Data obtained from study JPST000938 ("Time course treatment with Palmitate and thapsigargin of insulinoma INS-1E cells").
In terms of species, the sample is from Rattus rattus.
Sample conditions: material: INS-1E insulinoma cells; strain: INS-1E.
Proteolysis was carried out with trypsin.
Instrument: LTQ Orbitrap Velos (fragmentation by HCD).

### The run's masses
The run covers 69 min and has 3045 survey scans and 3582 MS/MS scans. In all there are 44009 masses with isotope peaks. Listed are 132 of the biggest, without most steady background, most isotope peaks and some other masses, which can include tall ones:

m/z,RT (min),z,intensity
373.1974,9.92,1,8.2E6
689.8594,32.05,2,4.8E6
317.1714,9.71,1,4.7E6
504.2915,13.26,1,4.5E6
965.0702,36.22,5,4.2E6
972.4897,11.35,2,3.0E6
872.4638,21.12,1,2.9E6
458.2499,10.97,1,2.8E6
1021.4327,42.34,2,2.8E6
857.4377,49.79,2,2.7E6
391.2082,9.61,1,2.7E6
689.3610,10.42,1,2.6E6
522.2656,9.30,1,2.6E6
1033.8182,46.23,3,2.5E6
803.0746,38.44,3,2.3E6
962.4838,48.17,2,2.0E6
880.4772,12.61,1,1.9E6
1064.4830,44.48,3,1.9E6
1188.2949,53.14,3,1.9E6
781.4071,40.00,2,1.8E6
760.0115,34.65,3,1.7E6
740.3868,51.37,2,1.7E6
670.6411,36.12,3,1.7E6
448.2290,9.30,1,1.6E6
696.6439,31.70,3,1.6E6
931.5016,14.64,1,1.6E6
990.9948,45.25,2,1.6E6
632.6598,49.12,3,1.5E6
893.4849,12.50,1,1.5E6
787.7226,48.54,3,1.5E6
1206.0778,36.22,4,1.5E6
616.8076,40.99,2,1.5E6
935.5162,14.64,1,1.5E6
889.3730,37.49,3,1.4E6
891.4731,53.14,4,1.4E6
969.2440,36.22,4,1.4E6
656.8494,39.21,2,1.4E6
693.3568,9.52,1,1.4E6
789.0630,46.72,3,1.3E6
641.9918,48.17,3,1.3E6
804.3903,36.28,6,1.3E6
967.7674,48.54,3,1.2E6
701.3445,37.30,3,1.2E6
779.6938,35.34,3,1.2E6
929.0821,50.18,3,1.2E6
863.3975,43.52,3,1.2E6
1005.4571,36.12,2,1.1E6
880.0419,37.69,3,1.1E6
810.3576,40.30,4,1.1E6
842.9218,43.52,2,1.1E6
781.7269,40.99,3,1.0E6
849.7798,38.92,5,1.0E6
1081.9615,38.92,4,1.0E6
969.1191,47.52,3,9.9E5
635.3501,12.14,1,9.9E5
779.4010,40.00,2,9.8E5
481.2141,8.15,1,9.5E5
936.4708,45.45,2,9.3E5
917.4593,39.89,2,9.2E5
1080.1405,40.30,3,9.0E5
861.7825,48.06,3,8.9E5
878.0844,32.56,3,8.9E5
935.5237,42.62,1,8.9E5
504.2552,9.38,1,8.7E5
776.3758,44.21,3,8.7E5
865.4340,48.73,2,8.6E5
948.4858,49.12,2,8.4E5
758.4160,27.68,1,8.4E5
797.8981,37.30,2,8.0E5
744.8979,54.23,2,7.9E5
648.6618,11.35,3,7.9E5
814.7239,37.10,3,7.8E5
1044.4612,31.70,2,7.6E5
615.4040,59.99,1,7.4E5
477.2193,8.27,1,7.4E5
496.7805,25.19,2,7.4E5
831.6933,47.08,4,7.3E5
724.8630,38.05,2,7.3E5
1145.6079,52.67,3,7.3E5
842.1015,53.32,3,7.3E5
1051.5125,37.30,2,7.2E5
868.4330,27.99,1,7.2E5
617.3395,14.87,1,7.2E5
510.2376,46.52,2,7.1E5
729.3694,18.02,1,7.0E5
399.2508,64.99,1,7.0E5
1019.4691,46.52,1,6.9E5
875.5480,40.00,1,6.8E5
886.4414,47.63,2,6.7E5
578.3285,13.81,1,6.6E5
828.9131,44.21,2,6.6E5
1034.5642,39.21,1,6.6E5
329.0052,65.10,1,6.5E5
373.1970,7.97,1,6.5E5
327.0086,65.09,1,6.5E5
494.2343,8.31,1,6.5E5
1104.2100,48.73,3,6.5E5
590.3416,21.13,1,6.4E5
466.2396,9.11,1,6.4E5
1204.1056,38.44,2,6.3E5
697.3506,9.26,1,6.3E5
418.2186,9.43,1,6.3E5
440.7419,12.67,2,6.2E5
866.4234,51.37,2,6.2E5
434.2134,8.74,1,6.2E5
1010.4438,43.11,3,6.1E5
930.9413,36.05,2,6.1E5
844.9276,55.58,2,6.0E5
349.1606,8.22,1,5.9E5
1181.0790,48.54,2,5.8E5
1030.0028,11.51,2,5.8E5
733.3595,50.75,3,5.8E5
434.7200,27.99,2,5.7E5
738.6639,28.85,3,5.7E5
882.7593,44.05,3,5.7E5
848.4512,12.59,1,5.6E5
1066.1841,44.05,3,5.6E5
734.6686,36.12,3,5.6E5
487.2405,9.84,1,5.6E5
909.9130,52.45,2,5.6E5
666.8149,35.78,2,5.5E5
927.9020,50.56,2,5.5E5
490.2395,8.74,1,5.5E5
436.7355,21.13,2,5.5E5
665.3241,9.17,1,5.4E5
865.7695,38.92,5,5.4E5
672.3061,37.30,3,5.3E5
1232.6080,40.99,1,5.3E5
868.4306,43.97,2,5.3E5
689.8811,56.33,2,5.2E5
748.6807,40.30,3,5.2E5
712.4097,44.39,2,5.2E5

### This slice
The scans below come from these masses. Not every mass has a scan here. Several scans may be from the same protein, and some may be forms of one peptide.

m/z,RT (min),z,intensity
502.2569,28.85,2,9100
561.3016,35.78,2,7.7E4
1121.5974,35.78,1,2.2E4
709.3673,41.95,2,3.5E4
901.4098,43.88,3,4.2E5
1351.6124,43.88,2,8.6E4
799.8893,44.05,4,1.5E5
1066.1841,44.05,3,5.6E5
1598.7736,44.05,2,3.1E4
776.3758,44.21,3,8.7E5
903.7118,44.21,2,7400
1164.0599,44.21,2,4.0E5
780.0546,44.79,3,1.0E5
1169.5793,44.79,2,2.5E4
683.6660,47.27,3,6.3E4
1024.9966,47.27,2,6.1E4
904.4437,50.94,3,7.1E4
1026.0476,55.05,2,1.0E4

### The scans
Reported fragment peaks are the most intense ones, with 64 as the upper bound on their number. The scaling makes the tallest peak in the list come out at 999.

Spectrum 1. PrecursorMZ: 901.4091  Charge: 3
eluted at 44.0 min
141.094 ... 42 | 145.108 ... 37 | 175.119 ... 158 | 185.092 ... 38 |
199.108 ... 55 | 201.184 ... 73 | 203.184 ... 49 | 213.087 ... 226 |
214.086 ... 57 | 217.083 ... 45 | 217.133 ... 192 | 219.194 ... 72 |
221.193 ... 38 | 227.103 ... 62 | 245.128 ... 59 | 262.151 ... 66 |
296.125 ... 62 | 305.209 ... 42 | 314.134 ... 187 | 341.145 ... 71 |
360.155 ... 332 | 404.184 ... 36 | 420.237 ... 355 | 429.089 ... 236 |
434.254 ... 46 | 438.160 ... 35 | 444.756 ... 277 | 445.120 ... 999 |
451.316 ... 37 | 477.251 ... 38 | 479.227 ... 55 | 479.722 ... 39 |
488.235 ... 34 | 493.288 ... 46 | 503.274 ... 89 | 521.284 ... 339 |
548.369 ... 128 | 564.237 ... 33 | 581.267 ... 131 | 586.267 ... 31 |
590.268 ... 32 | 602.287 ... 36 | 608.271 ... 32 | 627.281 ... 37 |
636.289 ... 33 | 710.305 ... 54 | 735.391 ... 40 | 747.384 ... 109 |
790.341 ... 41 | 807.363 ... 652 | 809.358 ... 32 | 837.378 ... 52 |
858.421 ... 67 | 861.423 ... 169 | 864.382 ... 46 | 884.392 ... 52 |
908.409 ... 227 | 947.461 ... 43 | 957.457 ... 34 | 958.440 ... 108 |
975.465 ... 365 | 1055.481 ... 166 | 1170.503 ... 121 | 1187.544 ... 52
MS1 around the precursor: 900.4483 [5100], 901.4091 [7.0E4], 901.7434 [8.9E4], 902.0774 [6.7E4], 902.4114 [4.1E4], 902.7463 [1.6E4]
Best match: [iTRAQ8plex]-DTPENNPDTPFDFTPENYER (prob. 99%)
Protein: NADH dehydrogenase [ubiquinone] flavoprotein 2, mitochondrial (Ndufv2, P19234, Rattus norvegicus)
Matched peaks:
y1	175.12
int. PD-CO	185.09
int. TP	199.11
int. PD	213.09
int. PD iso1	214.09
int. DT	217.08
int. PF-CO	217.13
int. PE	227.10
int. PF	245.13
int. PDT-H2O	296.13
whole tag	305.21
int. PDT	314.13
int. PEN	341.15
int. PFD	360.16
y6²⁺	404.18
b1	420.24
a2	493.29
b2-H2O	503.27
b2	521.28
y4-NH3	564.24
y4	581.27
int. PFDFT	608.27
y5	710.31
b4	747.38
y6-NH3	790.34
y6	807.36
b5	861.42
y14²⁺	864.38
y7	908.41
a6	947.46
b6-H2O	957.46
b6-NH3	958.44
b6	975.47
y8	1055.48
y9	1170.50
b8	1187.54

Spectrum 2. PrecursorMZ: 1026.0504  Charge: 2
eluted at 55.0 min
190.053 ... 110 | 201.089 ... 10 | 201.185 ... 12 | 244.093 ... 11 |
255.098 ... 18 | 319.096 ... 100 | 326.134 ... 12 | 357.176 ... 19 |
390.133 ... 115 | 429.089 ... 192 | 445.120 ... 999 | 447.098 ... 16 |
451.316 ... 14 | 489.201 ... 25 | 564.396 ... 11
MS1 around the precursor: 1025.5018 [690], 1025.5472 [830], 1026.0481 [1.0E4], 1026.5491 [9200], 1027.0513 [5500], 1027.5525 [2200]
Best match: [Acetyl]-M[Oxidation]EAVLNELVSVEDLK[iTRAQ8plex] (prob. 90%)
Protein: Mitochondrial fission 1 protein (Fis1, P84817, Rattus norvegicus)
Matched peaks:
b1	190.05
b2-CH4SO	255.10
b2	319.10
b3-CH4SO	326.13
int. LNE	357.18
b3	390.13
y1	451.32
b4	489.20
y2	564.40

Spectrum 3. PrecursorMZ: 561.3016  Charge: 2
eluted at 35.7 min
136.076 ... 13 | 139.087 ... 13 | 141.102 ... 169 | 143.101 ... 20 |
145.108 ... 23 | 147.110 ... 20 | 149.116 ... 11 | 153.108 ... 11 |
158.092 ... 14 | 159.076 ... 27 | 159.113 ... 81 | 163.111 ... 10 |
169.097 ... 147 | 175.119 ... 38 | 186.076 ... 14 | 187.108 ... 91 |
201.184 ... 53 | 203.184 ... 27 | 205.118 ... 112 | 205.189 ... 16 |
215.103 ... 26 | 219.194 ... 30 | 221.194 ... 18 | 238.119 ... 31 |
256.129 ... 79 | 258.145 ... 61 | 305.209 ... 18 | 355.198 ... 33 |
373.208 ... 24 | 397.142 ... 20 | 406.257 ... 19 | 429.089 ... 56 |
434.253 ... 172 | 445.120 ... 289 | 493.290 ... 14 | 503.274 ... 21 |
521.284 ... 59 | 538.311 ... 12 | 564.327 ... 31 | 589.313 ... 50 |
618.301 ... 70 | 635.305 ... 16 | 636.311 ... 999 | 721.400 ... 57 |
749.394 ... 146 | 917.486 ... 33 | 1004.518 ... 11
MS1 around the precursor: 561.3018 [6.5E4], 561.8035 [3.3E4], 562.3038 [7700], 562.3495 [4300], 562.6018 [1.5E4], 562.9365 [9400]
Best match: [iTRAQ8plex]-ESDIPASV (prob. 99%)
Protein: Protein farnesyltransferase/geranylgeranyltransferase type-1 subunit alpha (Fnta, Q04631, Rattus norvegicus)
Matched peaks:
int. PA-CO	141.10
int. AS	159.08
int. PA	169.10
y2-H2O	187.11
y2	205.12
int. PAS-H2O	238.12
int. PAS	256.13
y3-H2O	258.15
whole tag	305.21
y4-H2O	355.20
y4	373.21
a1	406.26
b1	434.25
a2	493.29
b2-H2O	503.27
b2	521.28
b3-H2O	618.30
b3	636.31
a4	721.40
b4	749.39
b6	917.49
b7	1004.52

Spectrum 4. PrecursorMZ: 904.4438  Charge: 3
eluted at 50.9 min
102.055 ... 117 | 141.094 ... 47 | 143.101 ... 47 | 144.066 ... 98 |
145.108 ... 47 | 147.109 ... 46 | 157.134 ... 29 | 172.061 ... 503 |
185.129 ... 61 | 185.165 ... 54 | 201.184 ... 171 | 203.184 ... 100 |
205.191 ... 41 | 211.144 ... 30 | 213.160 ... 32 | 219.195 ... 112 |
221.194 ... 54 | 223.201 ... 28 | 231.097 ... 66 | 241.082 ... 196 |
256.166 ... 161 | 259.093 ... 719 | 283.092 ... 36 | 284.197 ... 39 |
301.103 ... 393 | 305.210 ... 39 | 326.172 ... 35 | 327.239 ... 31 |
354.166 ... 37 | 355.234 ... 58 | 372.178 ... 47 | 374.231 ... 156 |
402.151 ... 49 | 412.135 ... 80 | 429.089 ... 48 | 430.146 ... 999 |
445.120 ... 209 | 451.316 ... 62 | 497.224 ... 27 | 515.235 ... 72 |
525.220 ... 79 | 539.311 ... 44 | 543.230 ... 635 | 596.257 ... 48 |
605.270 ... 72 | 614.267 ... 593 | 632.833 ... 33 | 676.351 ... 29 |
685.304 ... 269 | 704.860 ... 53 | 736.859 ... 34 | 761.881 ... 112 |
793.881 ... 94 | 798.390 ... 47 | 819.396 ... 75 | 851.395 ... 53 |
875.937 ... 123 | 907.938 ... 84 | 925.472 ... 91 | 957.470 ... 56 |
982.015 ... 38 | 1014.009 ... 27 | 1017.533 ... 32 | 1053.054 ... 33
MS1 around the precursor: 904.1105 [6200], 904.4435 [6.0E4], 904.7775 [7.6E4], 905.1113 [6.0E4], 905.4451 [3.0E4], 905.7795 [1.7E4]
Best match: not identified

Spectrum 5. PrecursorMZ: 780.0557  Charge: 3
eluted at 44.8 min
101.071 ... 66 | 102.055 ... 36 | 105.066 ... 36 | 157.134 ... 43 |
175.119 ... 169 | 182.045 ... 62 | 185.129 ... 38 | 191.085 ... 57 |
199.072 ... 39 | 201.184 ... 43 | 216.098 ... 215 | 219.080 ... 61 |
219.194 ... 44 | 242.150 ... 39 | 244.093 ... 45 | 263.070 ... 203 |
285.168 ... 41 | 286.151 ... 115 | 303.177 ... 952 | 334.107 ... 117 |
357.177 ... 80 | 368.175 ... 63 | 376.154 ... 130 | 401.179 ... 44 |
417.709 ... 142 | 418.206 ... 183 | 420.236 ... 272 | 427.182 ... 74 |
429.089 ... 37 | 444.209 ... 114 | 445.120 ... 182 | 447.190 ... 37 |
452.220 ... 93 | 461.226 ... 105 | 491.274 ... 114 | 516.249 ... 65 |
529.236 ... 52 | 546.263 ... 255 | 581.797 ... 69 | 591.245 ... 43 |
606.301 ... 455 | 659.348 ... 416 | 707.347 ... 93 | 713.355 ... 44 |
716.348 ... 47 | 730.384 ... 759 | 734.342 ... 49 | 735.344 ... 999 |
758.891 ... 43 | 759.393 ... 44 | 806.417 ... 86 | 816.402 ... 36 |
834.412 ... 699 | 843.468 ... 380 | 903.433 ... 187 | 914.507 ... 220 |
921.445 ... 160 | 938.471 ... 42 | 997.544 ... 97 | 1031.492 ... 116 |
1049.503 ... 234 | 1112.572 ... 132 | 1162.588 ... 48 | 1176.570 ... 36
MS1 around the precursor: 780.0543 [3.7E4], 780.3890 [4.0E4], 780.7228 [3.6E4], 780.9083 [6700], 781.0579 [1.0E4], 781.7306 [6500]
Best match: [iTRAQ8plex]-DADEVSQLDM[Oxidation]ALALQDQR (prob. 99%)
Protein: F-box only protein 30 (Fbxo30, Q5XI67, Rattus norvegicus)
Matched peaks:
Q immonium	101.07
E immonium	102.06
int. AL-CO	157.13
y1	175.12
int. AL	185.13
int. M[Oxidation]A-CO	191.09
int. SQ	216.10
int. M[Oxidation]A	219.08
int. QL	242.15
int. QD	244.09
int. DM[Oxidation]	263.07
y2-H2O	285.17
y2-NH3	286.15
y2	303.18
int. DM[Oxidation]A	334.11
int. QLD	357.18
int. LDM[Oxidation]	376.15
y3-NH3	401.18
y3	418.21
b1	420.24
int. EVSQ	444.21
int. LDM[Oxidation]A	447.19
b2	491.27
y4-NH3	529.24
y4	546.26
b3	606.30
y5	659.35
a4	707.35
y6-NH3	713.36
y6	730.38
b4	735.34
a5	806.42
b5-H2O	816.40
b5	834.41
y7	843.47
b6-H2O	903.43
y8	914.51
b6	921.45
y9-CH4SO	997.54
b7-H2O	1031.49
b7	1049.50
y10-CH4SO	1112.57
b8	1162.59
y10	1176.57

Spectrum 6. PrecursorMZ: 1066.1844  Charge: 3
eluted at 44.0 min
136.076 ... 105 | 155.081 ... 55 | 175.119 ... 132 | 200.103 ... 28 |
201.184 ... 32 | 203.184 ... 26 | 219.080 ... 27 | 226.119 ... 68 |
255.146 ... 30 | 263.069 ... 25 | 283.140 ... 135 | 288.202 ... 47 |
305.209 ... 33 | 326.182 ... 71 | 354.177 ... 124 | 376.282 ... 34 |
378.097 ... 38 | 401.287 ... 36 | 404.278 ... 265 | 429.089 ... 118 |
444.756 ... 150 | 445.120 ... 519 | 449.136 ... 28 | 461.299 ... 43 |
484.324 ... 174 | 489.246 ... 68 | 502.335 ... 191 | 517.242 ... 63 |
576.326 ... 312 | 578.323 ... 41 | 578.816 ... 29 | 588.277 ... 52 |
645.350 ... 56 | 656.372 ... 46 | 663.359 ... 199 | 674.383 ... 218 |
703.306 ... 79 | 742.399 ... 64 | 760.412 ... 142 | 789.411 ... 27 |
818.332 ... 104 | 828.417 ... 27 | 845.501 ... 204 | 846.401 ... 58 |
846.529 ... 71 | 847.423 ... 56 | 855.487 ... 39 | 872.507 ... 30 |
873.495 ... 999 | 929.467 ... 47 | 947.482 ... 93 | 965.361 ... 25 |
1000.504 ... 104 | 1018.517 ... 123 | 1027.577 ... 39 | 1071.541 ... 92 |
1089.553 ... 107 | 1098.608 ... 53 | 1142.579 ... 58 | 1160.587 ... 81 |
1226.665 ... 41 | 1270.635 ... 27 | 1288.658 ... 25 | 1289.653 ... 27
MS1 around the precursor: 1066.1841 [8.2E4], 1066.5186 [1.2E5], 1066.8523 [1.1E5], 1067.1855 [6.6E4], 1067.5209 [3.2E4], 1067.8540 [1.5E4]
Best match: [iTRAQ8plex]-VGDSPIPGAGAYADDM[Oxidation]AGAAAATGDGDTLLR (prob. 99%)
Protein: N(4)-(Beta-N-acetylglucosaminyl)-L-asparaginase (Aga, P30919, Rattus norvegicus)
Matched peaks:
Y immonium	136.08
int. PG	155.08
y1	175.12
int. AGA	200.10
int. M[Oxidation]A	219.08
int. PGA	226.12
int. DM[Oxidation]	263.07
int. PGAG	283.14
y2	288.20
whole tag	305.21
int. PGAGA	354.18
a1	376.28
int. DDM[Oxidation]	378.10
y3	401.29
b1	404.28
int. ADDM[Oxidation]	449.14
b2	461.30
y4-H2O	484.32
y4	502.34
int. PGAGAY	517.24
b3	576.33
b4-H2O	645.35
y6-H2O	656.37
b4	663.36
y6	674.38
b5-H2O	742.40
b5	760.41
y7	789.41
y8-H2O	828.42
a6	845.50
b6-H2O	855.49
b6	873.50
y9-H2O	929.47
y9	947.48
y10-H2O	1000.50
y10	1018.52
b8	1027.58
y11-H2O	1071.54
y11	1089.55
b9	1098.61
y12-H2O	1142.58
y12	1160.59
b11	1226.67
y14-H2O	1270.64
y14	1288.66
y14 iso1	1289.65

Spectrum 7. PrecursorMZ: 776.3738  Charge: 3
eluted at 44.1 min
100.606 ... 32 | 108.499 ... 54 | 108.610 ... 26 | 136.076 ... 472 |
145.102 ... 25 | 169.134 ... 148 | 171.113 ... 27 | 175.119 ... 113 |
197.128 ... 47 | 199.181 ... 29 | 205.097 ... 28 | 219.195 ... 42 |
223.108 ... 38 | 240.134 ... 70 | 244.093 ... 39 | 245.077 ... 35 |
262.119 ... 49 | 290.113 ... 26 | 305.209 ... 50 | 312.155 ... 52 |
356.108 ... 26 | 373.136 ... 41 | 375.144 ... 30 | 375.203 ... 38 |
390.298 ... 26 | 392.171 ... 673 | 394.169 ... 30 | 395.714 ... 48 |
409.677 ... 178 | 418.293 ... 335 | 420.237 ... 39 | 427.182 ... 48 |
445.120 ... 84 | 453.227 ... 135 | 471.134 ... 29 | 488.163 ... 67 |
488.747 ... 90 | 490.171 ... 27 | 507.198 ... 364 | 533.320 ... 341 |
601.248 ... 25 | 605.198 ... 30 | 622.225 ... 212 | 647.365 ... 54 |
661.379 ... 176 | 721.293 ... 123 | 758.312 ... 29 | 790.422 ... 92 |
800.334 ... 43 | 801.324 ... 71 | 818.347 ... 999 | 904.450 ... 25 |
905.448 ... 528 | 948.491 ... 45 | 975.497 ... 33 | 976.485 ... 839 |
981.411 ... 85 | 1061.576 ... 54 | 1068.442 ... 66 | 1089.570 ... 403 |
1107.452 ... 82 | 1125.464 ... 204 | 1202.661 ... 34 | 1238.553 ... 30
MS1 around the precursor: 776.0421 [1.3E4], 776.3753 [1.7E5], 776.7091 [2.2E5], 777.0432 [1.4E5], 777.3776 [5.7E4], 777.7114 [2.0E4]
Best match: [iTRAQ8plex]-LDQEDALLGSYPVDDGC[Carbamidomethyl]R (prob. 99%)
Protein: Tubulin-folding cofactor B (Tbcb, Q1RP74, Rattus norvegicus)
Matched peaks:
Y immonium	136.08
int. PV-CO	169.13
int. LG	171.11
y1	175.12
int. PV	197.13
int. DQ	244.09
int. ED	245.08
whole tag	305.21
int. PVD	312.16
int. DQE	373.14
y3-NH3	375.14
a1	390.30
y3	392.17
y7²⁺	409.68
b1	418.29
int. PVDD	427.18
int. DQED	488.16
y4-NH3	490.17
y4	507.20
b2	533.32
y5-NH3	605.20
y5	622.23
b3	661.38
y6	721.29
b4	790.42
y7-H2O	800.33
y7-NH3	801.32
y7	818.35
b5	905.45
a6	948.49
b6	976.49
y8	981.41
a7	1061.58
y9	1068.44
b7	1089.57
y10-H2O	1107.45
y10	1125.46
b8	1202.66
y11	1238.55

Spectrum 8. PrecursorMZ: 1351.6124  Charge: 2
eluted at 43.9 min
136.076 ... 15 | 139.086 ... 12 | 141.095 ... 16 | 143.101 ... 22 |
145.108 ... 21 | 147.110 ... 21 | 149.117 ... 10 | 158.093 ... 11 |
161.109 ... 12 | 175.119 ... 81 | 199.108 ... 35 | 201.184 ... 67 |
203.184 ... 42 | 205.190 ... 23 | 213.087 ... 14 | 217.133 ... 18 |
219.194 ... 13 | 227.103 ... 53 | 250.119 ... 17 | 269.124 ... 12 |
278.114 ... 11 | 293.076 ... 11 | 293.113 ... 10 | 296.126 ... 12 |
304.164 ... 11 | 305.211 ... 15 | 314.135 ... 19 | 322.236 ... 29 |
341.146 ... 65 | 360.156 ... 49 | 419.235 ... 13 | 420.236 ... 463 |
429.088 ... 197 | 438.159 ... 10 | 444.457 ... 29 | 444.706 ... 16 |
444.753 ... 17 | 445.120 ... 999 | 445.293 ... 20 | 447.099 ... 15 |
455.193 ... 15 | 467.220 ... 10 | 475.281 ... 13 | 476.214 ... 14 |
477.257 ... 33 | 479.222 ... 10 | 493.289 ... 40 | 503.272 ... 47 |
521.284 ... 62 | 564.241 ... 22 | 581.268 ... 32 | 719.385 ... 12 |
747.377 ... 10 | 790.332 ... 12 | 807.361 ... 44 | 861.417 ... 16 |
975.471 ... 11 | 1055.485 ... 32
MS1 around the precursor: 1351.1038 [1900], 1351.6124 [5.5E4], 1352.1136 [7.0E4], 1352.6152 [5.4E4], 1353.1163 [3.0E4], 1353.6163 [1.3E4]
The same neutral mass as scan 1, at another charge and at about the same time. The peaks in common include scan 1's b2, b4, b5, b6, y1, y4, y6 and y8.
Best match: [iTRAQ8plex]-DTPENNPDTPFDFTPENYER (prob. 99%)
Protein: NADH dehydrogenase [ubiquinone] flavoprotein 2, mitochondrial (Ndufv2, P19234, Rattus norvegicus)
Matched peaks:
Y immonium	136.08
y1-NH3	158.09
y1	175.12
int. PDT-H2O	296.13
y2	304.16
whole tag	305.21
int. PDT	314.14
int. PEN	341.15
int. PFD	360.16
b1	420.24
int. PENN	455.19
y3	467.22
a2	493.29
b2-H2O	503.27
b2	521.28
y4-NH3	564.24
y4	581.27
a4	719.39
b4	747.38
y6-NH3	790.33
y6	807.36
b5	861.42
b6	975.47
y8	1055.49

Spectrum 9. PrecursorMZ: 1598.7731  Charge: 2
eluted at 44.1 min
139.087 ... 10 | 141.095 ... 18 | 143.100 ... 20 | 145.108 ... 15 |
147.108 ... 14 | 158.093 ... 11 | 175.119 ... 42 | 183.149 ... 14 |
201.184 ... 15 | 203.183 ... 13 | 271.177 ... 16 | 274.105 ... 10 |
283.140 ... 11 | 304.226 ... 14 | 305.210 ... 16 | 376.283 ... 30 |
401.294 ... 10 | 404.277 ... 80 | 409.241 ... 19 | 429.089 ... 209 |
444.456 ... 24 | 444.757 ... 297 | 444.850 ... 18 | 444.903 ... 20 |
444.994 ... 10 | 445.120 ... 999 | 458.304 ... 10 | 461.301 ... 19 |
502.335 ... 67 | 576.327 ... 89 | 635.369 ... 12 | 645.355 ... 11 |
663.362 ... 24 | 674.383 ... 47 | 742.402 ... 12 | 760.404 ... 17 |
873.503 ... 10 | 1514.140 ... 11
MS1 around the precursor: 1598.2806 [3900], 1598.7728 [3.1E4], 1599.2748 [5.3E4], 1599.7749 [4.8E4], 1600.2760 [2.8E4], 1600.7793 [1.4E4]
Same neutral mass as scan 6, at another charge and at about the same time. Shared peaks include scan 6's b3, b4, b5, b6, y1, y3, y4 and y6.
Best match: [iTRAQ8plex]-VGDSPIPGAGAYADDM[Oxidation]AGAAAATGDGDTLLR (prob. 90%)
Protein: N(4)-(Beta-N-acetylglucosaminyl)-L-asparaginase (Aga, P30919, Rattus norvegicus)
Matched peaks:
y1-NH3	158.09
y1	175.12
y2-NH3	271.18
int. TGD	274.11
int. PGAG	283.14
whole tag	305.21
a1	376.28
y3	401.29
b1	404.28
b2	461.30
y4	502.34
b3	576.33
a4	635.37
b4-H2O	645.36
b4	663.36
y6	674.38
b5-H2O	742.40
b5	760.40
b6	873.50

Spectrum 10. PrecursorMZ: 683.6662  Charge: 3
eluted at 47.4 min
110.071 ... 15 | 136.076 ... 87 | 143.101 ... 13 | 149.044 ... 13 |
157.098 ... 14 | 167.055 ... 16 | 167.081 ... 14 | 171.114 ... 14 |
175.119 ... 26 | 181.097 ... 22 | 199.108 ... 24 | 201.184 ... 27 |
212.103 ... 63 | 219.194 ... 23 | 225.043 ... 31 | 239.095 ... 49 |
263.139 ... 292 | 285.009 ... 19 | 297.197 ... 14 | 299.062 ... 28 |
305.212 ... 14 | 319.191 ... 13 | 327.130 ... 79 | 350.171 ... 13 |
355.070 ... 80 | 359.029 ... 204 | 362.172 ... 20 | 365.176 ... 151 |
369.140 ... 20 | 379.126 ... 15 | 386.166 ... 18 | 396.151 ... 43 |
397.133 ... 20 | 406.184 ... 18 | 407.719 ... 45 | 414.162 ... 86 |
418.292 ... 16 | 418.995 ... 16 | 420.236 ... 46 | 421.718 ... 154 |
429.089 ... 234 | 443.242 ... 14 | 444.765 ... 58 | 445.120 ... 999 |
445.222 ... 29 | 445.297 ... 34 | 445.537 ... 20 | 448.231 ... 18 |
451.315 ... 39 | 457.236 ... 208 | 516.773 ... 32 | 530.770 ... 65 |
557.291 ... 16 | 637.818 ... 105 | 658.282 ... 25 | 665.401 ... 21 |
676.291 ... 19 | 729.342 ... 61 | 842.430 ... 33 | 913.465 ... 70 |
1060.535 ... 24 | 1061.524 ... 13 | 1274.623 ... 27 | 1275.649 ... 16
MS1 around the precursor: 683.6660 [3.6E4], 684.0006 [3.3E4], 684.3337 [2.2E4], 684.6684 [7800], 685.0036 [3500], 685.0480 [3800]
Best match: [iTRAQ8plex]-DHGDLAFVDVPNDSPF (prob. 99%)
Protein: Arginase-1 (Arg1, P07824, Rattus norvegicus)
Matched peaks:
H immonium	110.07
y2	263.14
whole tag	305.21
int. PND	327.13
y3	350.17
int. FVD	362.17
b4²⁺	365.18
int. PNDS	414.16
b1	420.24
b5²⁺	421.72
b6-H2O²⁺	448.23
b6²⁺	457.24
b7²⁺	530.77
b2	557.29
b9²⁺	637.82
y6-H2O	658.28
y6	676.29
b4	729.34
b5	842.43
b6	913.47
b7	1060.54
b7 iso1	1061.52
b9	1274.62

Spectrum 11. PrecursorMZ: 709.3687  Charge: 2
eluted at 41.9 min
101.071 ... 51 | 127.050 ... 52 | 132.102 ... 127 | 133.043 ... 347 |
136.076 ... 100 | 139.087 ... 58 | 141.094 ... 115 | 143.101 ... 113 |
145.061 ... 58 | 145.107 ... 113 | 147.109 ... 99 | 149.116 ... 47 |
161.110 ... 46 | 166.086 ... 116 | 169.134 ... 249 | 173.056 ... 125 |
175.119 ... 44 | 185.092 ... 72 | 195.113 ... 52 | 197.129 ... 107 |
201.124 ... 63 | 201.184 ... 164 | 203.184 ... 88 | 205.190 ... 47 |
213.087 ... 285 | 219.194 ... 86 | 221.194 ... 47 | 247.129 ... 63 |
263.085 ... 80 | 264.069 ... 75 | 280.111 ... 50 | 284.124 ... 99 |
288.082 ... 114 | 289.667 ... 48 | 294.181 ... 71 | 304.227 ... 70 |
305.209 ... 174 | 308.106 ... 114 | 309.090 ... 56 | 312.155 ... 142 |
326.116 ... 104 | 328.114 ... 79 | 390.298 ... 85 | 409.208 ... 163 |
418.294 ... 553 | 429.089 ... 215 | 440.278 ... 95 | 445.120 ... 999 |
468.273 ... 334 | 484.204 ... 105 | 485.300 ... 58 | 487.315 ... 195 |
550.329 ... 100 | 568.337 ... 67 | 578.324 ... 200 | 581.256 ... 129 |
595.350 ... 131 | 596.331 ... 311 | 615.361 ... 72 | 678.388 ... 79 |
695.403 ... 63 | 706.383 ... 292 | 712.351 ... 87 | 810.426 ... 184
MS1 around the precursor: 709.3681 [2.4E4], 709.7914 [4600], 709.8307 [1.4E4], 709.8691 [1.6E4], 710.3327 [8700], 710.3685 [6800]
Best match: [iTRAQ8plex]-LC[Carbamidomethyl]QPPVDGDL (prob. 99%)
Protein: Phosphatidylinositol 3,4,5-trisphosphate-dependent Rac exchanger 1 protein (Prex1, A0A8I6GLR6, Rattus norvegicus)
Matched peaks:
Q immonium	101.07
y1	132.10
C(cam) immonium	133.04
y2	247.13
whole tag	305.21
a1	390.30
b1	418.29
a2	550.33
b2	578.32
a3	678.39
b3	706.38
y7	712.35

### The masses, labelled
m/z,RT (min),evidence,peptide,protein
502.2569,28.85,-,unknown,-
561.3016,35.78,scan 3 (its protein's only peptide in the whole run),[iTRAQ8plex]-ESDIPASV,Fnta (rests on one peptide)
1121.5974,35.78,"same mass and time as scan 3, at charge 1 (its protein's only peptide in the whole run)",[iTRAQ8plex]-ESDIPASV,Fnta (rests on one peptide)
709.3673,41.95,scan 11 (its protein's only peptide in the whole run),[iTRAQ8plex]-LC[Carbamidomethyl]QPPVDGDL,Prex1 (rests on one peptide)
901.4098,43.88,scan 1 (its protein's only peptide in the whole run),[iTRAQ8plex]-DTPENNPDTPFDFTPENYER,Ndufv2 (rests on one peptide)
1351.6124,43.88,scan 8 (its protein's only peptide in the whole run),[iTRAQ8plex]-DTPENNPDTPFDFTPENYER,Ndufv2 (rests on one peptide)
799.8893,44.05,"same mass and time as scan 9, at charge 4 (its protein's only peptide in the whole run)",[iTRAQ8plex]-VGDSPIPGAGAYADDM[Oxidation]AGAAAATGDGDTLLR,Aga (rests on one peptide)
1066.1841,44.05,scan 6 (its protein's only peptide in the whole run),[iTRAQ8plex]-VGDSPIPGAGAYADDM[Oxidation]AGAAAATGDGDTLLR,Aga (rests on one peptide)
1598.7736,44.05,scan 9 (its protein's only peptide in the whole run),[iTRAQ8plex]-VGDSPIPGAGAYADDM[Oxidation]AGAAAATGDGDTLLR,Aga (rests on one peptide)
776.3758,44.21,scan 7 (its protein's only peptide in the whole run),[iTRAQ8plex]-LDQEDALLGSYPVDDGC[Carbamidomethyl]R,Tbcb (rests on one peptide)
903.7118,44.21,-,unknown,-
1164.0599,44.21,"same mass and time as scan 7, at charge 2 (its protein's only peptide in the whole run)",[iTRAQ8plex]-LDQEDALLGSYPVDDGC[Carbamidomethyl]R,Tbcb (rests on one peptide)
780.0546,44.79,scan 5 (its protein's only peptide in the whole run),[iTRAQ8plex]-DADEVSQLDM[Oxidation]ALALQDQR,Fbxo30 (rests on one peptide)
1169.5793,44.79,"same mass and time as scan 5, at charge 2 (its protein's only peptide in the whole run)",[iTRAQ8plex]-DADEVSQLDM[Oxidation]ALALQDQR,Fbxo30 (rests on one peptide)
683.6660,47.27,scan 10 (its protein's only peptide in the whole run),[iTRAQ8plex]-DHGDLAFVDVPNDSPF,Arg1 (rests on one peptide)
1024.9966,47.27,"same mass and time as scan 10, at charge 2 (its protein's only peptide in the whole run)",[iTRAQ8plex]-DHGDLAFVDVPNDSPF,Arg1 (rests on one peptide)
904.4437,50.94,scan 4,unknown,-
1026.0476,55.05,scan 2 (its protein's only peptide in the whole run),[Acetyl]-M[Oxidation]EAVLNELVSVEDLK[iTRAQ8plex],Fis1 (rests on one peptide)